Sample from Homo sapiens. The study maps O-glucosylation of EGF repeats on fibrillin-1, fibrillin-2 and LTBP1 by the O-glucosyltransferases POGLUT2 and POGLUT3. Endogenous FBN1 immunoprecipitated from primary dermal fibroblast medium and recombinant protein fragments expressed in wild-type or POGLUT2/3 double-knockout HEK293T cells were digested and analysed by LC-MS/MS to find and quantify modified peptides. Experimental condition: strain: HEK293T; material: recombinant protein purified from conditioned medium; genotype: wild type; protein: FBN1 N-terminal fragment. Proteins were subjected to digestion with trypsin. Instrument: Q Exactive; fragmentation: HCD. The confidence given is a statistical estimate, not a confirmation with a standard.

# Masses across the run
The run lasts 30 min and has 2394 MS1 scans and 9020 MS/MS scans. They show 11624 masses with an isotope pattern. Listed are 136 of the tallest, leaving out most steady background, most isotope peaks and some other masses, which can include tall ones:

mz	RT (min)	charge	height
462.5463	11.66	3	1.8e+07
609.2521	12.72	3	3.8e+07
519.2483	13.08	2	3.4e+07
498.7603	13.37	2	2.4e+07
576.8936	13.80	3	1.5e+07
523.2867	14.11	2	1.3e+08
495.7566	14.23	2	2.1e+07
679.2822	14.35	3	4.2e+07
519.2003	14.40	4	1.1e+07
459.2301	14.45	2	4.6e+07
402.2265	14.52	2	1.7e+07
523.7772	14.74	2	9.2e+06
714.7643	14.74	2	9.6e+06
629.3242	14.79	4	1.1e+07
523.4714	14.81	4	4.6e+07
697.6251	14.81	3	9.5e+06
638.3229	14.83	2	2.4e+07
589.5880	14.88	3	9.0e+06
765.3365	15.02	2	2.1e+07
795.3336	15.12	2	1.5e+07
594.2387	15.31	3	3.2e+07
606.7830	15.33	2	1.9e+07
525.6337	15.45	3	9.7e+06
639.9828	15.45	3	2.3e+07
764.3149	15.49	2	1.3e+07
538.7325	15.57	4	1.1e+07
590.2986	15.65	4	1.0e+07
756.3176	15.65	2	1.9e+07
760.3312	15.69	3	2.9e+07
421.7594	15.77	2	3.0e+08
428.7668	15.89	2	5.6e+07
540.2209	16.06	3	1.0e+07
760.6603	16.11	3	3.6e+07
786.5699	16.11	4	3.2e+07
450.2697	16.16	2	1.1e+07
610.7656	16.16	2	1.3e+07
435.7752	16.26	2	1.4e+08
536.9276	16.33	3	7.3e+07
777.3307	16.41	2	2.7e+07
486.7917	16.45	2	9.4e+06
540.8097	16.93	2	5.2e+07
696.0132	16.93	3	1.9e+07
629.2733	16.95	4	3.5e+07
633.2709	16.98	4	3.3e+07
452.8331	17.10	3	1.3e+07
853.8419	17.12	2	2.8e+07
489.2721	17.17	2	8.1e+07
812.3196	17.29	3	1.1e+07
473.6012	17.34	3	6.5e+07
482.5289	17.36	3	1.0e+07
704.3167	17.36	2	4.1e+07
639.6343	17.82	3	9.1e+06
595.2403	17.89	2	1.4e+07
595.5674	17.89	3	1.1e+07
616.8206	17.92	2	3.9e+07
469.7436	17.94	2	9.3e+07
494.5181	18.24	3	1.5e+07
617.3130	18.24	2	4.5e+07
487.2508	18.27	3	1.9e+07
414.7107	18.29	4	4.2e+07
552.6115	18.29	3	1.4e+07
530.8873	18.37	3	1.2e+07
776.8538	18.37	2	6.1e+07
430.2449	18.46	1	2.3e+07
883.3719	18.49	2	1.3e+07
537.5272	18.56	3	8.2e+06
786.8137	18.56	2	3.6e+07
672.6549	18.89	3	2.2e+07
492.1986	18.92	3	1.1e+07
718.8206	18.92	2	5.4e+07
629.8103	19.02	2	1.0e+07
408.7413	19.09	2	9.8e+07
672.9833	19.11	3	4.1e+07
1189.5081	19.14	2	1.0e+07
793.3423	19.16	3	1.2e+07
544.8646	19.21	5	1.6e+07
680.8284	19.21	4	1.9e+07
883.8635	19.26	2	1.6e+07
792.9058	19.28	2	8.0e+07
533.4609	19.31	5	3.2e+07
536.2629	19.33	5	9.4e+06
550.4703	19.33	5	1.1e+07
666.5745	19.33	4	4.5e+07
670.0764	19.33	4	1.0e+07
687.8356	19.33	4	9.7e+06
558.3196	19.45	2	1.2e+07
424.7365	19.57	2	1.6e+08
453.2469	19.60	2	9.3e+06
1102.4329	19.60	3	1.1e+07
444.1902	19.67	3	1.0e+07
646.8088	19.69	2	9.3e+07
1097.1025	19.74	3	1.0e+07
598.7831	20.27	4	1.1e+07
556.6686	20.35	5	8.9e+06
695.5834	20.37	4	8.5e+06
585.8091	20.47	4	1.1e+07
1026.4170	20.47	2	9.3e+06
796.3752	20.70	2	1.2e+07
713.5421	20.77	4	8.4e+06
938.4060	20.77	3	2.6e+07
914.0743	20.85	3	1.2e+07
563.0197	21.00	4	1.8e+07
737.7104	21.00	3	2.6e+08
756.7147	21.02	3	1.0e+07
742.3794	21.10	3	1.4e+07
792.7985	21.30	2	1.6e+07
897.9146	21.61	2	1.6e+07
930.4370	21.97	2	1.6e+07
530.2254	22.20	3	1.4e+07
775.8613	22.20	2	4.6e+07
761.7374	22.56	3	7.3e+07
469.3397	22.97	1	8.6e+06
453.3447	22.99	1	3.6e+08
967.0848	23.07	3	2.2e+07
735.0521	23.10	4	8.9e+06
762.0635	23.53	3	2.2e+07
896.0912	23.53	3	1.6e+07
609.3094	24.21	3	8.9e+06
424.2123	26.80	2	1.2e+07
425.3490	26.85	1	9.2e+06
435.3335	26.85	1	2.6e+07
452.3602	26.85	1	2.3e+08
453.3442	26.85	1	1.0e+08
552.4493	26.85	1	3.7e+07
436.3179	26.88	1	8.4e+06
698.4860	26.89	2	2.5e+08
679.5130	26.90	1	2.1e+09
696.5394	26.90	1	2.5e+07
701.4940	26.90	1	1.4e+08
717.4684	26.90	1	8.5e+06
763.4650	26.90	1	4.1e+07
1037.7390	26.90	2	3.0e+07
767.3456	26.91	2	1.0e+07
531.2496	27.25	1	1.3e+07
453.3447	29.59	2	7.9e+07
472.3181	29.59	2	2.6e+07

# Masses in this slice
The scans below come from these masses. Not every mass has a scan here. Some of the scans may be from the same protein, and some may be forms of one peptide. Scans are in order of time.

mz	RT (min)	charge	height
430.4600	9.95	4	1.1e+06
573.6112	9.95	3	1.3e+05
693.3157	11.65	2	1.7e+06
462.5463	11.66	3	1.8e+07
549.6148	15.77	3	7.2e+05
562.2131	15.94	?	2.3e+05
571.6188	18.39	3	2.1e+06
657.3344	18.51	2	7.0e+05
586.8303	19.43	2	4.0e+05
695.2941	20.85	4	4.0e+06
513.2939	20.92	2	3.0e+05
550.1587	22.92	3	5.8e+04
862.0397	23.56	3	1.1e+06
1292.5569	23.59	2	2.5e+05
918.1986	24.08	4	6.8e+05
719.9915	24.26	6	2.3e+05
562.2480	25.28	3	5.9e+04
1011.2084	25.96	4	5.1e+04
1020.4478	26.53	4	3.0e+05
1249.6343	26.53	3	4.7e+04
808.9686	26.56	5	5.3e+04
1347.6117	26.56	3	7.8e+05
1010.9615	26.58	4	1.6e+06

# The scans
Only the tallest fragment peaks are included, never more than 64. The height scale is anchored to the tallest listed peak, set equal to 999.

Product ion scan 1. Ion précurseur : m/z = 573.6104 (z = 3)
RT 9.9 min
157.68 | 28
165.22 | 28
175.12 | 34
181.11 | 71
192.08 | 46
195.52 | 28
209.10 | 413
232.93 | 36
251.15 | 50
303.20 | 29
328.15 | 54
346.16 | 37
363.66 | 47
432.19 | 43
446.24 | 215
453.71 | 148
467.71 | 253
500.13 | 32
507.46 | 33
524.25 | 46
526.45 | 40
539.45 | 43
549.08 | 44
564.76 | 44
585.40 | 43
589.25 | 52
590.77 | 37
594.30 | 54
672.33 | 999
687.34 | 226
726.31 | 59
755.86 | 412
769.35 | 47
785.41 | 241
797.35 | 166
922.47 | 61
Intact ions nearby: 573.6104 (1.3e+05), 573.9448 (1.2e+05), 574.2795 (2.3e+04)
Peak identities: {"672.33": "y6", "209.10": "b2", "755.86": "y14++", "467.71": "b9++", "785.41": "y7", "687.34": "y13++", "446.24": "y4", "797.35": "b8", "181.11": "a2", "922.47": "y8", "594.30": "y11++", "328.15": "b3-H2O", "251.15": "HL internal", "769.35": "a8", "524.25": "b10++", "346.16": "b3", "175.12": "y1"}
Peptide call: AHHGEAGHHLPEPSSR [99%]
Source protein: Stanniocalcin-2 (STC2, O76061)

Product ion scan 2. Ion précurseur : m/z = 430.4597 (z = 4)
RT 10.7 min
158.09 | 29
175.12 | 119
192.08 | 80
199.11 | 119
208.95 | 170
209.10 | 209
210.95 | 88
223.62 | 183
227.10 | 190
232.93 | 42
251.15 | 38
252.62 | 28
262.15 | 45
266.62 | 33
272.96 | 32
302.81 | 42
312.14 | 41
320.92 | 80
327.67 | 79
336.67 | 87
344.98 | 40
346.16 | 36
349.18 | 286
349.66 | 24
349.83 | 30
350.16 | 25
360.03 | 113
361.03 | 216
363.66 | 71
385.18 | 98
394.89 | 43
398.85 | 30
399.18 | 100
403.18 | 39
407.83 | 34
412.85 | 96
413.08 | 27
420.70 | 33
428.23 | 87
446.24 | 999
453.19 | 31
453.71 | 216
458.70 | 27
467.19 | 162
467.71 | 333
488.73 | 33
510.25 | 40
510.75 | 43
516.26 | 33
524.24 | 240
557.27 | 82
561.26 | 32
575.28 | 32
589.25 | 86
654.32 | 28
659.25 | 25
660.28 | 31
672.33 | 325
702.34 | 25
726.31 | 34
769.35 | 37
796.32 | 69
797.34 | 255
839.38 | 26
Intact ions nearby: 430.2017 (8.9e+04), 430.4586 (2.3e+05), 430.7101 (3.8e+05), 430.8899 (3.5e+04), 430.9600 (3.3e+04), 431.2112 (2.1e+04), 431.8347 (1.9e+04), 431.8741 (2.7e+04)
The same neutral mass as scan 1, at another charge. Recurring here: that scan's b2, b3, b8, b9++, b10++, y1, y4 and y6.
Peak identities: {"446.24": "y4", "467.71": "b9++", "672.33": "y6", "349.18": "y3", "797.34": "b8", "524.24": "b10++", "209.10": "b2", "227.10": "PE internal", "223.62": "y4++", "199.11": "PE-CO internal", "175.12": "y1", "399.18": "b8++", "336.67": "y6++", "428.23": "y4-H2O", "557.27": "y5-H2O", "327.67": "y6-H2O++", "262.15": "y2", "312.14": "b9+++", "403.18": "b4", "251.15": "HL internal", "769.35": "a8", "346.16": "b3", "266.62": "b5++", "575.28": "y5", "660.28": "b7", "349.83": "b10+++", "158.09": "y1-NH3", "654.32": "y6-H2O", "458.70": "b9-H2O++"}
Peptide call: AHHGEAGHHLPEPSSR [99%]
Source protein: Stanniocalcin-2 (STC2, O76061)

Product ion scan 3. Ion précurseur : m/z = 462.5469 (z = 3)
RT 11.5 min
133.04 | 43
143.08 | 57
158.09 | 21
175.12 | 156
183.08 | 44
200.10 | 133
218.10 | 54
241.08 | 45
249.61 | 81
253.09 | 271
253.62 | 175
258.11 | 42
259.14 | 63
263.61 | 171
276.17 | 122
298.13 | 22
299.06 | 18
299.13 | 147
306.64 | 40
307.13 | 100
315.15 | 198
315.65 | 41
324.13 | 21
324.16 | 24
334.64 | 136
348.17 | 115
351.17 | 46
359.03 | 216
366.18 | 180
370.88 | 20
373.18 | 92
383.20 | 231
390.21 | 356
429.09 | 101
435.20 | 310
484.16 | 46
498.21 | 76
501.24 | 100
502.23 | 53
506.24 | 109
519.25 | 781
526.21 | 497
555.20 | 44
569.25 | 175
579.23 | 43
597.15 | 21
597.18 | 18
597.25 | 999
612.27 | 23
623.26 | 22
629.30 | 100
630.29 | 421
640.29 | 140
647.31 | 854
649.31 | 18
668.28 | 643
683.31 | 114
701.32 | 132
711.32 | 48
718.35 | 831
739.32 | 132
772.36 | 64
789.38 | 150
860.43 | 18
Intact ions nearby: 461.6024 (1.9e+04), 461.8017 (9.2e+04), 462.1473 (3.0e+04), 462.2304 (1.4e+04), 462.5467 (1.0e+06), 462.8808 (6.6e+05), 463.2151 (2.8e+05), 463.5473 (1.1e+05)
Peak identities: {"597.25": "b5", "647.31": "y5", "718.35": "y6", "519.25": "y4", "668.28": "b6", "526.21": "b4", "630.29": "y5-NH3", "390.21": "y3", "253.09": "b2", "315.15": "y5-H2O++", "366.18": "b3", "569.25": "a5", "263.61": "b4++", "175.12": "y1", "789.38": "y7", "299.13": "b5++", "640.29": "a6", "334.64": "b6++", "200.10": "AQ internal", "701.32": "y6-NH3", "739.32": "b7", "276.17": "y2", "348.17": "b3-H2O", "501.24": "y4-H2O", "629.30": "y5-H2O", "373.18": "y3-NH3", "498.21": "a4", "772.36": "y7-NH3", "259.14": "y2-NH3", "143.08": "AA internal", "502.23": "y4-NH3", "711.32": "a7", "351.17": "y6-NH3++", "579.23": "b5-H2O", "133.04": "imm(C(cam))", "258.11": "QE internal", "315.65": "y5-NH3++", "324.16": "y5++", "158.09": "y1-NH3", "860.43": "y8"}
Peptide call: HDLC[Carbamidomethyl]AAAQENTR [99%]
Source protein: Stanniocalcin-2 (STC2, O76061)

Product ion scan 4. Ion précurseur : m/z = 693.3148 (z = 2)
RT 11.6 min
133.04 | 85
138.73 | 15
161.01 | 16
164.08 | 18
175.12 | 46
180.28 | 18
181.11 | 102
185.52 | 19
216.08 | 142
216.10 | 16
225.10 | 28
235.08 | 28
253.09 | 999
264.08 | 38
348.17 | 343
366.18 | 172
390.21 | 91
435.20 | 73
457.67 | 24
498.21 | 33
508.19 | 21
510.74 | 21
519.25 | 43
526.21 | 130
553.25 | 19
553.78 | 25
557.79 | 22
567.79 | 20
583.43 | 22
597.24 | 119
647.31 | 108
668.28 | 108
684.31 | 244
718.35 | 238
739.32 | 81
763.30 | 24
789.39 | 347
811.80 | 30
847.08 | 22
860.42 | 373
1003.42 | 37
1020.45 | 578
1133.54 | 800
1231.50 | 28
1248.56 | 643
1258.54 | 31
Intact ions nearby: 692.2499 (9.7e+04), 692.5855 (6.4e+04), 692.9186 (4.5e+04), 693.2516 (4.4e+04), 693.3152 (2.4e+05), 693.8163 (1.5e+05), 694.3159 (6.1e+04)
Same neutral mass as scan 3, at another charge and at about the same time. Shared peaks include that scan's b7, y1, y3, y4, y5, y6, y7 and y8.
Peak identities: {"253.09": "b2", "1133.54": "y10", "1248.56": "y11", "1020.45": "y9", "860.42": "y8", "789.39": "y7", "348.17": "b3-H2O", "684.31": "prec-H2O++", "718.35": "y6", "366.18": "b3", "526.21": "b4", "597.24": "b5", "668.28": "b6", "647.31": "y5", "390.21": "y3", "133.04": "imm(C(cam))", "739.32": "b7", "175.12": "y1", "519.25": "y4", "1003.42": "y9-NH3", "498.21": "a4", "225.10": "a2", "235.08": "b2-H2O", "508.19": "b4-H2O", "216.10": "NT internal"}
Peptide call: HDLC[Carbamidomethyl]AAAQENTR [99%]
Source protein: Stanniocalcin-2 (STC2, O76061)

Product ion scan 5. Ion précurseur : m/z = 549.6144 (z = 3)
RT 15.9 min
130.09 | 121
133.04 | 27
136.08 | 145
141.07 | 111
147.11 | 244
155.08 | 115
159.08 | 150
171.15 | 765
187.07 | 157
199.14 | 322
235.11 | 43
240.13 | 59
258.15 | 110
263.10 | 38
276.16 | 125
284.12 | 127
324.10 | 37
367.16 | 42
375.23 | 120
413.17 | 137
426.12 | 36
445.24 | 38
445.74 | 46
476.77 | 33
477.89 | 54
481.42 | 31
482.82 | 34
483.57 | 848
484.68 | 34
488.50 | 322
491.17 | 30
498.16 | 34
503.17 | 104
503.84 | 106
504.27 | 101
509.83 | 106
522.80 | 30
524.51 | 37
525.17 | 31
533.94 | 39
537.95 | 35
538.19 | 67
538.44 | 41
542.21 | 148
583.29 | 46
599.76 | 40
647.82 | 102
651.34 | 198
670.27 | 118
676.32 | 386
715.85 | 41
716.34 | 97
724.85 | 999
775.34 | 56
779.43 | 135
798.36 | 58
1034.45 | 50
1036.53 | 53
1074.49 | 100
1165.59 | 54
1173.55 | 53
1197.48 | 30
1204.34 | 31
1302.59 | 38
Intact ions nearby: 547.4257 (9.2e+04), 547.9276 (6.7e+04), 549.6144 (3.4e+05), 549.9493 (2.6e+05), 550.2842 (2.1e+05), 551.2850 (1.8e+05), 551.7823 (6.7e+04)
Peak identities: {"724.85": "y12++", "483.57": "y12+++", "171.15": "a2", "676.32": "y11++", "199.14": "b2", "147.11": "y1", "651.34": "y5", "187.07": "GE internal", "159.08": "GE-CO internal", "542.21": "PGEEE internal", "413.17": "PGEE internal", "779.43": "y6", "284.12": "PGE internal", "276.16": "y2", "130.09": "y1-NH3", "375.23": "y3", "670.27": "PGEEEQ internal", "155.08": "PG internal", "258.15": "y2-H2O", "647.82": "y10++", "504.27": "y4", "716.34": "y12-NH3++", "1165.59": "y9", "1036.53": "y8", "583.29": "y9++", "445.74": "y7-NH3++", "715.85": "y12-H2O++", "445.24": "y7-H2O++"}
Peptide call: VVPGEEEQKFEVEK [99%]
Source protein: Tissue-type plasminogen activator (PLAT, P00750)

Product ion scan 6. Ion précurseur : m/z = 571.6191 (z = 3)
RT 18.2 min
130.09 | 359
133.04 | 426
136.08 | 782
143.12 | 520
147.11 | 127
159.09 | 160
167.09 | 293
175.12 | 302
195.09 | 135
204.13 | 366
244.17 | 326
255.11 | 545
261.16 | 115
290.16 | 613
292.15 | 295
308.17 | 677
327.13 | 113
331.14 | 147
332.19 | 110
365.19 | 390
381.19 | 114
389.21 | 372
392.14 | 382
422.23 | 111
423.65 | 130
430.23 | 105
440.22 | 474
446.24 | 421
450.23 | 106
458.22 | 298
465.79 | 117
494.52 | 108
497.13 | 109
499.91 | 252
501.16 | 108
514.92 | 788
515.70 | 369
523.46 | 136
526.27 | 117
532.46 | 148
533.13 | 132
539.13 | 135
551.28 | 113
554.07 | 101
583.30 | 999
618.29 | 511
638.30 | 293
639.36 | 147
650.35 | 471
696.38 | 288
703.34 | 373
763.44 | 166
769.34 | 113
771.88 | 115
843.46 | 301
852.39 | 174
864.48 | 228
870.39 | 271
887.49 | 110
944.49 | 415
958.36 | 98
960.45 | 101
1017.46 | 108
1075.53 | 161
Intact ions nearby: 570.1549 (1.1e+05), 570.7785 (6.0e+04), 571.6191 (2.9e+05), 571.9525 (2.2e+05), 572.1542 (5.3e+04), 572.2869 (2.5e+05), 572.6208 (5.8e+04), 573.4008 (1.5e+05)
Peak identities: {"583.30": "y5", "514.92": "y13+++", "308.17": "b3", "290.16": "b3-H2O", "143.12": "a2", "618.29": "y10++", "133.04": "imm(C(cam))", "944.49": "y8", "365.19": "b4", "703.34": "y12++", "389.21": "y4", "204.13": "y2", "130.09": "y1-NH3", "843.46": "y7", "292.15": "y5++", "638.30": "b6", "167.09": "HG-CO internal", "696.38": "y6", "870.39": "b8", "852.39": "b8-H2O", "1075.53": "y9", "331.14": "GIC[Carbamidomethyl] internal", "195.09": "HG internal", "147.11": "y1", "771.88": "y13++", "769.34": "b7", "422.23": "y7++", "1017.46": "b9"}
Peptide call: GLHGIC[Carbamidomethyl]MTFLH[Carbamidomethyl]NAGK [60%]
Source protein: Stanniocalcin-2 (STC2, O76061), if the peptide is right

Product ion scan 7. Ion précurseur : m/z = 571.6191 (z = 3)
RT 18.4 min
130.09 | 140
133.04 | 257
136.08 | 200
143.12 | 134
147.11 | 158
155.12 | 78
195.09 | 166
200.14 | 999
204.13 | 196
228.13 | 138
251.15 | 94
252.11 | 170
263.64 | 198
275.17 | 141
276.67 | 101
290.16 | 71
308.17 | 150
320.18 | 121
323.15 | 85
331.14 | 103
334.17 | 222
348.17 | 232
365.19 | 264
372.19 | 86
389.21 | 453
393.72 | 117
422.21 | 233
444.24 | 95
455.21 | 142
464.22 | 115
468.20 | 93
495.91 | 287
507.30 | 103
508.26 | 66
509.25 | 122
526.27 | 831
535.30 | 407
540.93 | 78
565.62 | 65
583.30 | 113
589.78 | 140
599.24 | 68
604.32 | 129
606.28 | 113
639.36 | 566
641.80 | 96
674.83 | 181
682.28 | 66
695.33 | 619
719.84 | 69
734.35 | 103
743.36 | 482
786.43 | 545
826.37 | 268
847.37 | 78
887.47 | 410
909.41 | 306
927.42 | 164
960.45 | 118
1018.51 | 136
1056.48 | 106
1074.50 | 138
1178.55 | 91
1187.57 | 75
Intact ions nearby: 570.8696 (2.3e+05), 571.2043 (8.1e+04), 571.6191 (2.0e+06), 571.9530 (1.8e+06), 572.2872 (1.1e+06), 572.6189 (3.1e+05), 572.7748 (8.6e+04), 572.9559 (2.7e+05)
Peak identities: {"200.14": "a2", "526.27": "y5", "695.33": "b6", "639.36": "y6", "786.43": "y7", "743.36": "y13++", "389.21": "y4", "887.47": "y8", "535.30": "b5", "909.41": "b8-H2O", "495.91": "y13+++", "826.37": "b7", "365.19": "b3", "133.04": "imm(C(cam))", "422.21": "b4", "348.17": "b6++", "263.64": "y5++", "204.13": "y2", "674.83": "y12++", "252.11": "HN internal", "195.09": "HG internal", "927.42": "b8", "147.11": "y1", "308.17": "LHG internal", "455.21": "b8-H2O++", "275.17": "y3", "130.09": "y1-NH3", "589.78": "y10++", "228.13": "b2", "1074.50": "b9", "1018.51": "y9", "509.25": "y5-NH3", "320.18": "y6++", "393.72": "y7++", "464.22": "b8++", "1056.48": "b9-H2O", "331.14": "GIC[Carbamidomethyl] internal", "734.35": "y13-H2O++", "507.30": "a5", "444.24": "y8++", "251.15": "LH internal", "468.20": "HGIC[Carbamidomethyl] internal", "1178.55": "y10", "372.19": "y4-NH3", "323.15": "HNA internal", "1187.57": "b10", "719.84": "b12++", "565.62": "prec-H2O+++"}
Peptide call: [Carbamidomethyl]-GLHGIC[Carbamidomethyl]MTFLHNAGK [65%]
Source protein: Stanniocalcin-2 (STC2, O76061), if the peptide is right

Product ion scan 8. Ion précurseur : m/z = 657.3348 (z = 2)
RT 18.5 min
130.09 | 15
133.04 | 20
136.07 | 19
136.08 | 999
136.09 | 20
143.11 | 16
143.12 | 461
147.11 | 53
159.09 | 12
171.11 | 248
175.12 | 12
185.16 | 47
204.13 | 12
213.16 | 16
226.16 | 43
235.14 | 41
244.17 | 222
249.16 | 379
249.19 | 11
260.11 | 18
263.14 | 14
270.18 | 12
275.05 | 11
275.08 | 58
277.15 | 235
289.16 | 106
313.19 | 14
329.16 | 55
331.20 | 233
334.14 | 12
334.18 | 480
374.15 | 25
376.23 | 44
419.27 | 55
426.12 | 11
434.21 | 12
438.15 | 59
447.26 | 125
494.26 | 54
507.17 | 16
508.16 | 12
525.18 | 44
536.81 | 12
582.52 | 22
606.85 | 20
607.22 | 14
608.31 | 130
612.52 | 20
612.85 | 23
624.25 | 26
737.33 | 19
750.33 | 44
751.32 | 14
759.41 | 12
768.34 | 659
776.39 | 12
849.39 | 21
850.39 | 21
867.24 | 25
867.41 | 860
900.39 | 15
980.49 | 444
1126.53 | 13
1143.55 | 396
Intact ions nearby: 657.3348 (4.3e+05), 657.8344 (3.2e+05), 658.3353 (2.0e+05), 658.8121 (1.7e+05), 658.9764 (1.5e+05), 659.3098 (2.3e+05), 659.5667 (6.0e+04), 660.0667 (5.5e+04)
Peak identities: {"136.08": "imm(Y)", "867.41": "y7", "768.34": "y6", "334.18": "b3", "143.12": "a2", "980.49": "y8", "1143.55": "y9", "249.16": "YL-CO internal", "171.11": "b2", "277.15": "YL internal", "331.20": "y3", "244.17": "y2", "608.31": "y5", "447.26": "b4", "438.15": "C[Carbamidomethyl]NY internal", "275.08": "C[Carbamidomethyl]N internal", "419.27": "a4", "494.26": "y4", "147.11": "y1", "185.16": "LV-CO internal", "750.33": "y6-H2O", "525.18": "C[Carbamidomethyl]NYS internal", "376.23": "VYL internal", "226.16": "y2-H2O", "235.14": "VY-CO internal", "374.15": "VC[Carbamidomethyl]N internal", "850.39": "y7-H2O isotope", "849.39": "y7-H2O", "133.04": "imm(C(cam))", "260.11": "VC[Carbamidomethyl] internal", "213.16": "LV internal", "130.09": "y1-NH3", "263.14": "VY internal", "313.19": "y3-H2O", "1126.53": "y9-NH3", "434.21": "y7++"}
Peptide call: AVYLVC[Carbamidomethyl]NYSPK [99%]
Source protein: Cysteine-rich secretory protein LCCL domain-containing 1 (CRISPLD1, Q9H336)

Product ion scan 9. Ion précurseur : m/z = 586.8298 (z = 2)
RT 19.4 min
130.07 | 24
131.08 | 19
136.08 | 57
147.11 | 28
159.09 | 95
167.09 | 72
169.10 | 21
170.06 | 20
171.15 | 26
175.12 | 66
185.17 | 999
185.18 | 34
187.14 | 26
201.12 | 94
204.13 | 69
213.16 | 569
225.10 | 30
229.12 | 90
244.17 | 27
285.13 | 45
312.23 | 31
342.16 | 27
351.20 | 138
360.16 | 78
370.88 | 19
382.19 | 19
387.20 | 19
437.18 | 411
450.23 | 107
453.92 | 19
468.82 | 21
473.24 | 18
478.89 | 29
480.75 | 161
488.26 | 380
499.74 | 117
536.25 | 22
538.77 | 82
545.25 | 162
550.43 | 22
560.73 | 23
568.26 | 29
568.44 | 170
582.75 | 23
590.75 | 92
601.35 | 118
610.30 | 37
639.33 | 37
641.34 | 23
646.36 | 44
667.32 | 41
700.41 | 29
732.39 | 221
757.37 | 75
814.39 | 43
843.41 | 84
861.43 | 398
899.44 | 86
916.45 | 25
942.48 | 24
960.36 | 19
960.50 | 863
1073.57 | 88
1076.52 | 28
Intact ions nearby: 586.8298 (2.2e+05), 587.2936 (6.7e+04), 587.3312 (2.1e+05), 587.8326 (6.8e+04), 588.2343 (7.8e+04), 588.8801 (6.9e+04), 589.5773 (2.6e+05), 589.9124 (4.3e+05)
Peak identities: {"185.17": "a2", "960.50": "y7", "213.16": "b2", "861.43": "y6", "488.26": "y3", "732.39": "y5", "480.75": "y7++", "351.20": "y2", "601.35": "y4", "201.12": "VE-CO internal", "229.12": "VE internal", "1073.57": "y8", "843.41": "y6-H2O", "360.16": "VEM internal", "204.13": "y1", "285.13": "HF internal", "312.23": "b3", "942.48": "y7-H2O", "382.19": "MIH internal"}
Peptide call: VIVEMIHFK[Carbamidomethyl] [65%]
Source protein: Stanniocalcin-2 (STC2, O76061), if the peptide is right

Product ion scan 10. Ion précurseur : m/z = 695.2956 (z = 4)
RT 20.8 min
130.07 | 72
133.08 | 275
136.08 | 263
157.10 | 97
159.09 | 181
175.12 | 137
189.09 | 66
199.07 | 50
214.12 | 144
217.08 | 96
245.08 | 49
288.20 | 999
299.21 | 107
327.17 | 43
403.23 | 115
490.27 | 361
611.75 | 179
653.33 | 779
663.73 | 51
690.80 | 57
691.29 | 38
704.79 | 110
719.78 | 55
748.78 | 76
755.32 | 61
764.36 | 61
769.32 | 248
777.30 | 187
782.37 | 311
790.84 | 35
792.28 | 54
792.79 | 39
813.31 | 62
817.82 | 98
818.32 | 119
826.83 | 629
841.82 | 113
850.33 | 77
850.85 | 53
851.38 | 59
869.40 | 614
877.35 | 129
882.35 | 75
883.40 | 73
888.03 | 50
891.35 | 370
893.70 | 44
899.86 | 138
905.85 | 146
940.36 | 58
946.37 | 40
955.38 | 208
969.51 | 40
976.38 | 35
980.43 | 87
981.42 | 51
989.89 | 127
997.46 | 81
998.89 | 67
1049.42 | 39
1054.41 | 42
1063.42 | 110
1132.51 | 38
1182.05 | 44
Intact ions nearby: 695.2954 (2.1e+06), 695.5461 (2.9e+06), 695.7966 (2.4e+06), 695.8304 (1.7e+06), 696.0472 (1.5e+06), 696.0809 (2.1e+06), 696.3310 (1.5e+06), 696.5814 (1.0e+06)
Peak identities: {"288.20": "y2", "653.33": "y5", "869.40": "y7", "490.27": "y4", "782.37": "y6", "136.08": "imm(Y)", "159.09": "imm(W)", "905.85": "y14++", "214.12": "b3", "175.12": "y1", "403.23": "y3", "157.10": "b2", "217.08": "SE internal", "980.43": "y8-NH3", "997.46": "y8", "189.09": "SE-CO internal", "764.36": "y6-H2O", "851.38": "y7-H2O", "940.36": "y15-H2O++", "690.80": "prec-H2O++++", "199.07": "SE-H2O internal", "245.08": "ED internal", "327.17": "y5++"}
Peptide call: VGGLGAQGPSGSSEWEDEQSEYSDIR with a potassium ion in place of a proton (+37.956 Da); the site is not settled [40%]
Source protein: Stanniocalcin-2 (STC2, O76061), if the peptide is right

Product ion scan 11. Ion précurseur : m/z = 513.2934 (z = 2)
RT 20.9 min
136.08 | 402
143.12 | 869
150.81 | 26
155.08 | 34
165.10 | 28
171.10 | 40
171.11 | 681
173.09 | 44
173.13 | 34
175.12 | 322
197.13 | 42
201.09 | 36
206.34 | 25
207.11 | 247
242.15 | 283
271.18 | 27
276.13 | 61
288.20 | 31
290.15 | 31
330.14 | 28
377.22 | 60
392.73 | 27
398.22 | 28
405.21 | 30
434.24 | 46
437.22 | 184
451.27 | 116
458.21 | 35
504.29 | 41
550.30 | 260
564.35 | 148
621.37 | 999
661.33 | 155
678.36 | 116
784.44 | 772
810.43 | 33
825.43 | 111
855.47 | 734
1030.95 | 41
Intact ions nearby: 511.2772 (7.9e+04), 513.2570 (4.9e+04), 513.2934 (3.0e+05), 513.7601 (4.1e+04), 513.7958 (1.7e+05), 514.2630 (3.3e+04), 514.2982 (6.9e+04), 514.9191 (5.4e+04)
Peak identities: {"621.37": "y5", "143.12": "a2", "784.44": "y6", "855.47": "y7", "171.11": "b2", "136.08": "imm(Y)", "175.12": "y1", "242.15": "b3", "564.35": "y4", "451.27": "y3", "377.22": "a4", "434.24": "y3-NH3", "504.29": "prec-H2O++", "288.20": "y2", "405.21": "b4", "392.73": "y6++", "271.18": "y2-NH3"}
Peptide call: GLAYGLYLR [99%]
Source protein: PITH domain-containing protein 1 (PITHD1, Q9GZP4)

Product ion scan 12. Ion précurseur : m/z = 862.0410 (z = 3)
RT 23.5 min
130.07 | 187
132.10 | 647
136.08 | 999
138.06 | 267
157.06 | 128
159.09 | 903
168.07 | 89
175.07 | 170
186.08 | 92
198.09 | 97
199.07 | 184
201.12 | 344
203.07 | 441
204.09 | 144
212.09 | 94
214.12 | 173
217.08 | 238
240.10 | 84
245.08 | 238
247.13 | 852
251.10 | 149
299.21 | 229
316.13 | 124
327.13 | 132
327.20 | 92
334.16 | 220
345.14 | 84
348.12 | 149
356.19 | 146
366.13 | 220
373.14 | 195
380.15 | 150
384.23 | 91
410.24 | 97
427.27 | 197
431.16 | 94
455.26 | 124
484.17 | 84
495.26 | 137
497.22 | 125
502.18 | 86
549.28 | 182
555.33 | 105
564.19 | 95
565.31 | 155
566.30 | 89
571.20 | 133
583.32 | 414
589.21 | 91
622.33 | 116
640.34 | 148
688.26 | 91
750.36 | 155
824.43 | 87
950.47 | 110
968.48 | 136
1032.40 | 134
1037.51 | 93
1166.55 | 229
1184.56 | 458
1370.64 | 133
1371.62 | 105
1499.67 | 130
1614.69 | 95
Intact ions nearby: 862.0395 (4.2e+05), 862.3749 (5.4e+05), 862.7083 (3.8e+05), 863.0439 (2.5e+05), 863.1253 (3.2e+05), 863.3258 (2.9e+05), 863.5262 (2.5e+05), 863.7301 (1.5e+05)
Peak identities: {"136.08": "imm(Y)", "159.09": "imm(W)", "247.13": "y2", "132.10": "y1", "1184.56": "b14", "203.07": "SD internal", "583.32": "b7", "245.08": "ED internal", "217.08": "SE internal", "1166.55": "b14-H2O", "299.21": "a4", "334.16": "y3", "366.13": "YSD internal", "427.27": "a6", "373.14": "DEQ internal", "199.07": "SE-H2O internal", "214.12": "b3", "175.07": "SS internal", "565.31": "b7-H2O", "380.15": "SEY internal", "251.10": "YS internal", "348.12": "YSD-H2O internal", "640.34": "b8", "968.48": "b12", "1370.64": "b15", "327.13": "EQS-H2O internal", "1499.67": "b16", "157.06": "SS-H2O internal", "497.22": "y4", "455.26": "b6", "316.13": "EW internal", "622.33": "b8-H2O", "950.47": "b12-H2O", "555.33": "a7", "1614.69": "b17", "431.16": "WED internal", "1037.51": "b13-H2O", "327.20": "b4", "384.23": "b5", "824.43": "b10", "502.18": "EDEQ internal", "345.14": "EQS internal"}
Peptide call: VGGLGAQGPSGSSEWEDEQSEYSDI [99%]
Source protein: Stanniocalcin-2 (STC2, O76061)

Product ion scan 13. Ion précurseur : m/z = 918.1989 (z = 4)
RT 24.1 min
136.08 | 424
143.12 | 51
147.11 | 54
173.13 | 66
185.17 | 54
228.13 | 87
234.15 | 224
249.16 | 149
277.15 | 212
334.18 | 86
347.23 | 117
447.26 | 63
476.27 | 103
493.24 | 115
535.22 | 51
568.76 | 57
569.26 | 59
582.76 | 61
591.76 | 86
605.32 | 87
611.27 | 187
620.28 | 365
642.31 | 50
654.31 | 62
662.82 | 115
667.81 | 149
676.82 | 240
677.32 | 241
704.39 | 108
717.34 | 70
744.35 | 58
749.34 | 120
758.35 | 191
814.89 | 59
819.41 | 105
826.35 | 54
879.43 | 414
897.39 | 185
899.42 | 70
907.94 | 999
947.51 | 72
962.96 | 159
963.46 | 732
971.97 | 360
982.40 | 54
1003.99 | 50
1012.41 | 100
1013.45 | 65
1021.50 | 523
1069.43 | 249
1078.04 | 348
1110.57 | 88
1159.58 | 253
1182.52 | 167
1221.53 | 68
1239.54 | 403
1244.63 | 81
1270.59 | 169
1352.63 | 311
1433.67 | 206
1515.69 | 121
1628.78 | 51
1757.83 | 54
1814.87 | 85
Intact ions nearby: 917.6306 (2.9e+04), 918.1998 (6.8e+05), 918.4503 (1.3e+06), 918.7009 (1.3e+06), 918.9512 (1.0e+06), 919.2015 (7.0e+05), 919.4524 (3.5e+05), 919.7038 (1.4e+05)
Peak identities: none made
Peptide call: no reliable match

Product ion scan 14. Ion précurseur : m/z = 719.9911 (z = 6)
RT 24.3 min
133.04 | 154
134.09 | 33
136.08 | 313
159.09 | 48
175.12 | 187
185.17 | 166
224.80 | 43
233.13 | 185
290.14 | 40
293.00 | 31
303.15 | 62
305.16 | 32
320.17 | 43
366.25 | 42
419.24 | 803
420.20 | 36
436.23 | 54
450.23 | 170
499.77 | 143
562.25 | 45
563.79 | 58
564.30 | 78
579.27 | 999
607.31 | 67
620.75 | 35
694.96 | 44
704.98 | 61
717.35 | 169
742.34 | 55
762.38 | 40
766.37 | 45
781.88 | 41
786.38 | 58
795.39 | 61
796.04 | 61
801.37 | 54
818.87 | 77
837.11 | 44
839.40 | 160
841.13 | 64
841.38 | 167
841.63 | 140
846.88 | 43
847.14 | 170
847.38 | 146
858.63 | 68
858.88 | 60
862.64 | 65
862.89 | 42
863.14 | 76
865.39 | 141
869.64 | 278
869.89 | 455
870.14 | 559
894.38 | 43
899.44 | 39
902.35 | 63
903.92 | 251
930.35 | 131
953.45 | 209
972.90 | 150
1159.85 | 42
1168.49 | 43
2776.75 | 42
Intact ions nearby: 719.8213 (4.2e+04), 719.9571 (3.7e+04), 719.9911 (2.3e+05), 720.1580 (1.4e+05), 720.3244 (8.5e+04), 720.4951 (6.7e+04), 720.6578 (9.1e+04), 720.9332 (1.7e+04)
Peak identities: {"579.27": "y4", "419.24": "y3", "136.08": "imm(Y)", "903.92": "b14++", "953.45": "b15++", "175.12": "y1", "450.23": "b7++", "839.40": "y6", "133.04": "imm(C(cam))", "499.77": "b8++", "564.30": "b9++ isotope", "607.31": "b10++", "303.15": "b2-NH3", "563.79": "b9++", "742.34": "y5", "159.09": "imm(W)", "562.25": "y4-NH3", "320.17": "b2", "781.88": "b12++", "290.14": "y4++", "762.38": "b6", "899.44": "b7", "420.20": "y6++", "305.16": "y2-NH3"}
Peptide call: YRPPTFHVQSWYDEVKDFSYPYEHEC[Carbamidomethyl]NPYC[Carbamidomethyl]PFR at M+1 [85%]
Source protein: Cysteine-rich secretory protein LCCL domain-containing 1 (CRISPLD1, Q9H336)

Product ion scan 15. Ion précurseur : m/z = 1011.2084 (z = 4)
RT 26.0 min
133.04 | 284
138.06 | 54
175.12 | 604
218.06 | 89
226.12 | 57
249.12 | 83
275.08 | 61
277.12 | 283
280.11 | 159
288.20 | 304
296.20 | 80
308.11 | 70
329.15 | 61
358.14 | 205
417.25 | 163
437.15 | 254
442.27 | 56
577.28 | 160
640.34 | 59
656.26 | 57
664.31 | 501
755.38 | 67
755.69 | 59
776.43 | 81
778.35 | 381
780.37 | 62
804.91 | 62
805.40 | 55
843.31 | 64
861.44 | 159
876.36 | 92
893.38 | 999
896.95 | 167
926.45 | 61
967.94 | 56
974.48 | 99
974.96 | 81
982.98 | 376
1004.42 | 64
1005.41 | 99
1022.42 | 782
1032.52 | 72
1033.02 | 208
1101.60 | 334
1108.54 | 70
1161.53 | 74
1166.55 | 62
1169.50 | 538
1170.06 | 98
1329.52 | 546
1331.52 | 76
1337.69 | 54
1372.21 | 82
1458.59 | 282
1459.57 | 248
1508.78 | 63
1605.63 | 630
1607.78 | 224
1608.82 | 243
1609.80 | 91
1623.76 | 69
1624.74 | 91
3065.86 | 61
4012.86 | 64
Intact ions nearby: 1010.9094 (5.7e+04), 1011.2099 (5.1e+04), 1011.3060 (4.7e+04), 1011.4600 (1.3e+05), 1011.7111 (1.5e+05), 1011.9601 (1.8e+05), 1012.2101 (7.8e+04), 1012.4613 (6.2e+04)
Peak identities: {"893.38": "y7", "1022.42": "y8", "1605.63": "y12", "175.12": "y1", "1329.52": "y10", "1169.50": "y9", "664.31": "y5", "778.35": "y6", "982.98": "b18++", "288.20": "y2", "133.04": "imm(C(cam))", "277.12": "FE internal", "437.15": "FEC[Carbamidomethyl] internal", "358.14": "NAGD internal", "896.95": "b16++", "417.25": "y3", "577.28": "y4", "280.11": "C[Carbamidomethyl]F-CO internal", "861.44": "b15++", "974.48": "b18-NH3++", "1005.41": "y8-NH3", "876.36": "y7-NH3", "218.06": "GC[Carbamidomethyl] internal", "249.12": "FE-CO internal", "296.20": "b3-H2O", "1032.52": "b19++", "308.11": "C[Carbamidomethyl]F internal", "1004.42": "y8-H2O", "1508.78": "b13", "329.15": "GDVG internal", "275.08": "GC[Carbamidomethyl]G internal", "640.34": "b6-NH3", "656.26": "y10-H2O++", "442.27": "b4"}
Peptide call: LSLQNTAEIQHC[Carbamidomethyl]LVNAGDVGC[Carbamidomethyl]GVFEC[Carbamidomethyl]FEN[Deamidated]NSC[Carbamidomethyl]EIR [95%]
Source protein: Stanniocalcin-2 (STC2, O76061)

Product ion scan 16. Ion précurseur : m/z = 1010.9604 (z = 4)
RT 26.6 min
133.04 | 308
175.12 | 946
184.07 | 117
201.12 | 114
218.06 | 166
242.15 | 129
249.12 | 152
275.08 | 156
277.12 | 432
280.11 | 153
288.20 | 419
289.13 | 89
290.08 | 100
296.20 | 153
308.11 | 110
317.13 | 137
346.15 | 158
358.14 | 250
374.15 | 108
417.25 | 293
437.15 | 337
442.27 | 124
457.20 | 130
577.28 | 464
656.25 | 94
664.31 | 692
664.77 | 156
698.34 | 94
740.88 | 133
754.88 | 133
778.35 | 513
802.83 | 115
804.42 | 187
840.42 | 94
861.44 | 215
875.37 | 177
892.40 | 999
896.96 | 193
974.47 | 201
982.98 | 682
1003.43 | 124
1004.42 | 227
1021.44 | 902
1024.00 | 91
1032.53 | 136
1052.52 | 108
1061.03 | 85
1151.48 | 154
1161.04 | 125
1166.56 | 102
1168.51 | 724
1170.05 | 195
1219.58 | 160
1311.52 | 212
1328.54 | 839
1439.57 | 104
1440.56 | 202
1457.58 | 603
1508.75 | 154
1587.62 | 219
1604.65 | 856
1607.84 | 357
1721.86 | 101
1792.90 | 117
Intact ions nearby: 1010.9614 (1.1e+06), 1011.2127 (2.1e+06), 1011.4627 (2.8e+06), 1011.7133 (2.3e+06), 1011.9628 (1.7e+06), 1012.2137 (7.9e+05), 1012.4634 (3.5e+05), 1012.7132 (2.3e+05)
Relative to scan 15, the neutral mass is about 0.99 Da lighter. The peaks in common include scan 15's b16++, b18++, y1, y2, y3, y4, y5 and y6. Shifted by that mass: scan 15's y7 to 892.40, y8 to 1021.44, y9 to 1168.51, y10 to 1328.54, y12 to 1604.65.
Peak identities: {"892.40": "y7", "175.12": "y1", "1021.44": "y8", "1604.65": "y12", "1328.54": "y10", "1168.51": "y9", "664.31": "y5", "982.98": "b18++", "1457.58": "y11", "778.35": "y6", "577.28": "y4", "277.12": "FE internal", "288.20": "y2", "1607.84": "b14", "437.15": "FEC[Carbamidomethyl] internal", "133.04": "imm(C(cam))", "417.25": "y3", "358.14": "ENN internal", "1004.42": "y8-NH3", "1587.62": "y12-NH3", "861.44": "b15++", "1311.52": "y10-NH3", "1440.56": "y11-NH3", "974.47": "b18-NH3++", "896.96": "b16++", "804.42": "b14++", "875.37": "y7-NH3", "218.06": "GC[Carbamidomethyl] internal", "275.08": "GC[Carbamidomethyl]G internal", "664.77": "y10++", "1151.48": "y9-NH3", "1508.75": "b13", "296.20": "b3-H2O", "280.11": "C[Carbamidomethyl]F-CO internal", "249.12": "FE-CO internal", "317.13": "VGC[Carbamidomethyl] internal", "754.88": "b13++", "242.15": "LQ internal", "1161.04": "b22-NH3++", "1003.43": "y8-H2O", "442.27": "b4", "1792.90": "b16", "802.83": "y12++", "201.12": "b2", "308.11": "C[Carbamidomethyl]F internal", "374.15": "VGC[Carbamidomethyl]G internal", "1052.52": "b20-NH3++", "1439.57": "y11-H2O", "1721.86": "b15", "290.08": "EC[Carbamidomethyl] internal", "656.25": "y10-NH3++", "698.34": "b12++", "1024.00": "b19-NH3++", "1061.03": "b20++"}
Peptide call: LSLQNTAEIQHC[Carbamidomethyl]LVNAGDVGC[Carbamidomethyl]GVFEC[Carbamidomethyl]FENNSC[Carbamidomethyl]EIR [99%]
Source protein: Stanniocalcin-2 (STC2, O76061)

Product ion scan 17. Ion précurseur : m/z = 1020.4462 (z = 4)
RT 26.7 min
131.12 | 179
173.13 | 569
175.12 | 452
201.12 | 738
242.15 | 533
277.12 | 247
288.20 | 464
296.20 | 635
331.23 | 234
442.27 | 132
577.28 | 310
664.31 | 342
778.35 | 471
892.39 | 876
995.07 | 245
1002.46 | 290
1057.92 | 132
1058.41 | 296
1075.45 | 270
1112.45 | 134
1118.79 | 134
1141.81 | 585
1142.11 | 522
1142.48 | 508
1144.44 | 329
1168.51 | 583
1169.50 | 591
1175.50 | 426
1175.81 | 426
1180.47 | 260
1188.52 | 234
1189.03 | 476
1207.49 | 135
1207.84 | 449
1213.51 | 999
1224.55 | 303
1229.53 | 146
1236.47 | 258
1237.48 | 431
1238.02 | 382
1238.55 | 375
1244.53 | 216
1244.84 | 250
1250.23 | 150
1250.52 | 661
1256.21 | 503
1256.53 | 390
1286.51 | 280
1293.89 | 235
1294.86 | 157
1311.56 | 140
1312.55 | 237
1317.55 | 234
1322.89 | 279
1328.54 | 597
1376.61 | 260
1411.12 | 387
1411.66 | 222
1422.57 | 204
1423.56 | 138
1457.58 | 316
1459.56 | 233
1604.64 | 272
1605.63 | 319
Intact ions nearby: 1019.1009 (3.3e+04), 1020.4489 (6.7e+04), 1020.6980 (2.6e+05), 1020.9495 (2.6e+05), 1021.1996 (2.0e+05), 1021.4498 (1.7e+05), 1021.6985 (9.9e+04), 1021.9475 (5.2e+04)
Peak identities: {"892.39": "y7", "201.12": "b2", "296.20": "b3-H2O", "1328.54": "y10", "1169.50": "y9 isotope", "1168.51": "y9", "173.13": "a2", "778.35": "y6", "288.20": "y2", "175.12": "y1", "664.31": "y5", "1605.63": "y12 isotope", "1457.58": "y11", "577.28": "y4", "1604.64": "y12", "1236.47": "y21++", "1188.52": "b22++", "1422.57": "y24++", "1229.53": "b23-NH3++", "442.27": "b4"}
Peptide call: LSLQNTAEIQHC[Carbamidomethyl]LVNAGDVGC[Carbamidomethyl]GVFEC[Carbamidomethyl]FENNSC[Carbamidomethyl]EIR + a calcium ion in place of two protons (+37.947 Da) (site open) [40%]
Source protein: Stanniocalcin-2 (STC2, O76061), if the peptide is right

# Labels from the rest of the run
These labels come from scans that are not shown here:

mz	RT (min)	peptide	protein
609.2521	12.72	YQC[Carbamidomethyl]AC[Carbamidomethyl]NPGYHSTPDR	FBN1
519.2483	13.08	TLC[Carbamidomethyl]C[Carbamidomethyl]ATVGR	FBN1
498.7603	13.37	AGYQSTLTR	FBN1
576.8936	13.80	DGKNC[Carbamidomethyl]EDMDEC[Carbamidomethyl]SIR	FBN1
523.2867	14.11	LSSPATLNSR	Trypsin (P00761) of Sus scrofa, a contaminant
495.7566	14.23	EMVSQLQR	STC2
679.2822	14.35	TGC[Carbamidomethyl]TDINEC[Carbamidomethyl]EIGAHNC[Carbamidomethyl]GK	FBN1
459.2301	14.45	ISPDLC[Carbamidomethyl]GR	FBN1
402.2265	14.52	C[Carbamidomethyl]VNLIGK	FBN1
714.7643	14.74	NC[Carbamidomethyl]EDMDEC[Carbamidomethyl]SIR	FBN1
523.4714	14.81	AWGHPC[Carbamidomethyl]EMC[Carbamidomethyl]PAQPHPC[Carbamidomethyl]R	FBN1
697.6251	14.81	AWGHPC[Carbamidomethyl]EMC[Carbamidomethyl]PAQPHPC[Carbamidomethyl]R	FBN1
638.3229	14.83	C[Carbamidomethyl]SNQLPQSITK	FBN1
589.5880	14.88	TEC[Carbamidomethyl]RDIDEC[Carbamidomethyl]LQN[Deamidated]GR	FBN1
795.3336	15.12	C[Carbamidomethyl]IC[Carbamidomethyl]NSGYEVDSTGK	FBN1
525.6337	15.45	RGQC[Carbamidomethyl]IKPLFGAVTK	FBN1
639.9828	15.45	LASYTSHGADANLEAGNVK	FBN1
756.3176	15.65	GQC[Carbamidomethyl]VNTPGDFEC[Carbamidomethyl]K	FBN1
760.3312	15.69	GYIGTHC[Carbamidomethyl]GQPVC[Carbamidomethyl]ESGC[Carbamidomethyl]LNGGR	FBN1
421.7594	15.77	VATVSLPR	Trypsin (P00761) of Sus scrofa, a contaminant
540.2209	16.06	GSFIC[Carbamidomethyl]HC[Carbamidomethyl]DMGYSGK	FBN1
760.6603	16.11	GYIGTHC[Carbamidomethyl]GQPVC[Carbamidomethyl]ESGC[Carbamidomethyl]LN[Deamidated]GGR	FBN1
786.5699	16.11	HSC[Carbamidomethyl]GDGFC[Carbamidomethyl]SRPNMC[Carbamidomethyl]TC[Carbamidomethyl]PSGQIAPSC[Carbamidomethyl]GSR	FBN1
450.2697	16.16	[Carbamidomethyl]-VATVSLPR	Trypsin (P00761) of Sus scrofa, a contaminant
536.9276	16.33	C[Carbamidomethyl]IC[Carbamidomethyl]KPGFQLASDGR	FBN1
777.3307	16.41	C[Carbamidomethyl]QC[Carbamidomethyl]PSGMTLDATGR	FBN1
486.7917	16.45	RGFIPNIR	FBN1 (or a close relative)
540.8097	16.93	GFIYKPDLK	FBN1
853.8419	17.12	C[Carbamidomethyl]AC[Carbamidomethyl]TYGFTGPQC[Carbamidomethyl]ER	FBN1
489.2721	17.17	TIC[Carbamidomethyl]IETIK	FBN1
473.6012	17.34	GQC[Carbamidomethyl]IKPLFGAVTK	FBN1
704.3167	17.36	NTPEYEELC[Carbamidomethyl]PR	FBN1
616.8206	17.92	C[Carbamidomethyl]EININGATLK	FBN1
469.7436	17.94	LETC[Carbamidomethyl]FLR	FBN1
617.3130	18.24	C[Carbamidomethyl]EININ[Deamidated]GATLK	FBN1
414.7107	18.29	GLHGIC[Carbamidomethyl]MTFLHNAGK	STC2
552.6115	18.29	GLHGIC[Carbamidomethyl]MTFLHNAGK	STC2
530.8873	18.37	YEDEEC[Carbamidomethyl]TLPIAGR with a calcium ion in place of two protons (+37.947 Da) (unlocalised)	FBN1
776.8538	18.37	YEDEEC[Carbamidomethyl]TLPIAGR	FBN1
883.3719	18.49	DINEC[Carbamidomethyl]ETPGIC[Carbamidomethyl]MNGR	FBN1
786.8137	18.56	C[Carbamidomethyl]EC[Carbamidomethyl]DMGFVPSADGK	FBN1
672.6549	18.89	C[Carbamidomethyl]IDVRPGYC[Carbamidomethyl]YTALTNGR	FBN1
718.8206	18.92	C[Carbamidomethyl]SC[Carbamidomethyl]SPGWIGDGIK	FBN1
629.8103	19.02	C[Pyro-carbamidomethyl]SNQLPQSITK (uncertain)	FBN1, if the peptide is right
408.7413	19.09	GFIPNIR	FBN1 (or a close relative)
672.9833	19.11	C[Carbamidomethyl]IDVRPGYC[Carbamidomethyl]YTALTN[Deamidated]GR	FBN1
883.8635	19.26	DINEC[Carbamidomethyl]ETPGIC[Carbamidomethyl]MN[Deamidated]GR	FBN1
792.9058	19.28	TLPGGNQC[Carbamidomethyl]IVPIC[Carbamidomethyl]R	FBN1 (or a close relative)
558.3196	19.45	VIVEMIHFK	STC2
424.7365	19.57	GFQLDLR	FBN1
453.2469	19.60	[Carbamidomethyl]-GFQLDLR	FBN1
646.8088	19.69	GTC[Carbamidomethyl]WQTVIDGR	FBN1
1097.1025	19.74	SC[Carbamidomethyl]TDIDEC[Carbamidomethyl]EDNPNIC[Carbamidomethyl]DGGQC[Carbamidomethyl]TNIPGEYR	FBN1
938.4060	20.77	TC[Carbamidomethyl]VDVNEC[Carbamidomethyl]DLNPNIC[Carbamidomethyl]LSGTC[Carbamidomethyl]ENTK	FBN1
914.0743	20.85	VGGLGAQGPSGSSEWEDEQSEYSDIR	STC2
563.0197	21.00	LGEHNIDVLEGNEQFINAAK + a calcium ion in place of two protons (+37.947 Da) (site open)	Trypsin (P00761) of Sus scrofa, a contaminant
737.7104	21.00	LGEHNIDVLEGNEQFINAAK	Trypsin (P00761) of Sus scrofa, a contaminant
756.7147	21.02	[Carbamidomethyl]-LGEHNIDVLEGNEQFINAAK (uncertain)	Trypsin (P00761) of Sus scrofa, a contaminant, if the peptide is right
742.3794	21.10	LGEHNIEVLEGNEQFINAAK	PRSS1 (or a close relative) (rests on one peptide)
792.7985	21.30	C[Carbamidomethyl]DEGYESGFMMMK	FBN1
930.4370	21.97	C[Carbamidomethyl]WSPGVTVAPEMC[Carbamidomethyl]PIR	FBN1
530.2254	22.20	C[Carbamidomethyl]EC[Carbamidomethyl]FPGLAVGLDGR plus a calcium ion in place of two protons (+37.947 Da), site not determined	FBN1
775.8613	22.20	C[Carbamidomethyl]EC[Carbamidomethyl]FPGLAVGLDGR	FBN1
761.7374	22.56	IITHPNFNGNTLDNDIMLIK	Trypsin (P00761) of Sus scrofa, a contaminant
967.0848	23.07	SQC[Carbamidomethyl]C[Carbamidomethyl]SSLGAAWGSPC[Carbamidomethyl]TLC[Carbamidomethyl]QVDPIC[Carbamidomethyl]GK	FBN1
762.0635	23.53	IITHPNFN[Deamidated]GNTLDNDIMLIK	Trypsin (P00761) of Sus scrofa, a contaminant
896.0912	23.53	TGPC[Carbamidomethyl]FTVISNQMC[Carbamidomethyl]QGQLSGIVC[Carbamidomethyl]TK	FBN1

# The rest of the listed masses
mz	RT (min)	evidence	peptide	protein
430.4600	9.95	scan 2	AHHGEAGHHLPEPSSR	STC2
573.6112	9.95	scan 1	AHHGEAGHHLPEPSSR	STC2
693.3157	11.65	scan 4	HDLC[Carbamidomethyl]AAAQENTR	STC2
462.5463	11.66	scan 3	HDLC[Carbamidomethyl]AAAQENTR	STC2
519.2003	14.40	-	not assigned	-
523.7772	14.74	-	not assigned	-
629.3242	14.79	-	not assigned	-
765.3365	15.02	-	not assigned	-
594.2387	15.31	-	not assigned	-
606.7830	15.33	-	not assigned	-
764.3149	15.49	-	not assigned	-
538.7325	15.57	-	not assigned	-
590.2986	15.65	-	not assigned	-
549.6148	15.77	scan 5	VVPGEEEQKFEVEK	PLAT
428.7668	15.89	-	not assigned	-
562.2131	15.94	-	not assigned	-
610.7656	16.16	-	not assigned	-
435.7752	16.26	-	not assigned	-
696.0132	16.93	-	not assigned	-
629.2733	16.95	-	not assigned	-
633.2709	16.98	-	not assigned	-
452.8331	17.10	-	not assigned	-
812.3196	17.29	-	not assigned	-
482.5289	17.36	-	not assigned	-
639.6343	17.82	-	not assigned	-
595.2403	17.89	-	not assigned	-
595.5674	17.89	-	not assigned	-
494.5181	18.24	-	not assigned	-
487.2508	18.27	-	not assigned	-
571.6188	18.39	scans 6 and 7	[Carbamidomethyl]-GLHGIC[Carbamidomethyl]MTFLHNAGK (uncertain)	STC2, if the peptide is right
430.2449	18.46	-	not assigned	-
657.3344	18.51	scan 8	AVYLVC[Carbamidomethyl]NYSPK	CRISPLD1
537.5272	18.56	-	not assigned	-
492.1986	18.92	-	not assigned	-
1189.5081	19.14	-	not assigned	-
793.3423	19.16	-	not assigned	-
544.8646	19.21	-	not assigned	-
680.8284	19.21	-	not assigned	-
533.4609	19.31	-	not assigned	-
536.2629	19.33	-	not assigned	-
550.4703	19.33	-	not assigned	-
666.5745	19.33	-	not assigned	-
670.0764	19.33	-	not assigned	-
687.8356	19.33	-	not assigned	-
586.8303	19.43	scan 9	VIVEMIHFK[Carbamidomethyl] (uncertain)	STC2, if the peptide is right
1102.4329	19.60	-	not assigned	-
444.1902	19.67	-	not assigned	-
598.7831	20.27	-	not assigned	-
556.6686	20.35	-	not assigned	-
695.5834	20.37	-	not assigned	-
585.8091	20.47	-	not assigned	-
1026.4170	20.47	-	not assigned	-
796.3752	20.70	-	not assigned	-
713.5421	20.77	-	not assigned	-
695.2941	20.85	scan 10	VGGLGAQGPSGSSEWEDEQSEYSDIR, carrying a potassium ion in place of a proton (+37.956 Da) at an undetermined site (only a guess)	STC2, if the peptide is right
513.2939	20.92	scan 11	GLAYGLYLR	PITHD1
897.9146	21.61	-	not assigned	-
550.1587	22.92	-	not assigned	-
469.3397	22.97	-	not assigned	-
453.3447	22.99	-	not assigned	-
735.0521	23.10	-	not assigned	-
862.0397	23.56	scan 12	VGGLGAQGPSGSSEWEDEQSEYSDI	STC2
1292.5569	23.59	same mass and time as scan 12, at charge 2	VGGLGAQGPSGSSEWEDEQSEYSDI	STC2
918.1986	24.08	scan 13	not assigned	-
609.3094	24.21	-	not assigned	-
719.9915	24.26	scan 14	YRPPTFHVQSWYDEVKDFSYPYEHEC[Carbamidomethyl]NPYC[Carbamidomethyl]PFR at M+1	CRISPLD1
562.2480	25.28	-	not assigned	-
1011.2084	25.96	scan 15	LSLQNTAEIQHC[Carbamidomethyl]LVNAGDVGC[Carbamidomethyl]GVFEC[Carbamidomethyl]FEN[Deamidated]NSC[Carbamidomethyl]EIR	STC2
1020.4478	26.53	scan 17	LSLQNTAEIQHC[Carbamidomethyl]LVNAGDVGC[Carbamidomethyl]GVFEC[Carbamidomethyl]FENNSC[Carbamidomethyl]EIR and a calcium ion in place of two protons (+37.947 Da), position not fixed by the fragments (only a guess)	STC2, if the peptide is right
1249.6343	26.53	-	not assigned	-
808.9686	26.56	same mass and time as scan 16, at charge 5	LSLQNTAEIQHC[Carbamidomethyl]LVNAGDVGC[Carbamidomethyl]GVFEC[Carbamidomethyl]FENNSC[Carbamidomethyl]EIR	STC2
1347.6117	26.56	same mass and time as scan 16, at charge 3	LSLQNTAEIQHC[Carbamidomethyl]LVNAGDVGC[Carbamidomethyl]GVFEC[Carbamidomethyl]FENNSC[Carbamidomethyl]EIR	STC2
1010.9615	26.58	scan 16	LSLQNTAEIQHC[Carbamidomethyl]LVNAGDVGC[Carbamidomethyl]GVFEC[Carbamidomethyl]FENNSC[Carbamidomethyl]EIR	STC2
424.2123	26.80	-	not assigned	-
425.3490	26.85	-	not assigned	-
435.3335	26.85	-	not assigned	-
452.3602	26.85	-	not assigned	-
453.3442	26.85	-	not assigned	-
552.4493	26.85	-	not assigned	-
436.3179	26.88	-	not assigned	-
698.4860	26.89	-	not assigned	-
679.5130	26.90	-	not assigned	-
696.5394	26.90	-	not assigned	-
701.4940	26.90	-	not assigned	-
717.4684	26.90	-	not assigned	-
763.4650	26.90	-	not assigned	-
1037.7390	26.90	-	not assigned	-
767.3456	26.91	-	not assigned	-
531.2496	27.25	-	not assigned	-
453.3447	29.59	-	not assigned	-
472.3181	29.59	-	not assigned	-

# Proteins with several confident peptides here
- Scans 1, 2, 3, 4, 12, 15 and 16: 4 peptides of Stanniocalcin-2 (STC2, O76061). These scans cover residues 45-79, 143-154, 237-252 and 276-300 of its 302 residues. Scans 6, 7, 9, 10 and 17 may belong here too.
- Scans 8 and 14: 2 peptides of Cysteine-rich secretory protein LCCL domain-containing 1 (CRISPLD1, Q9H336). These scans cover residues 127-159 and 199-209 of its 500 residues.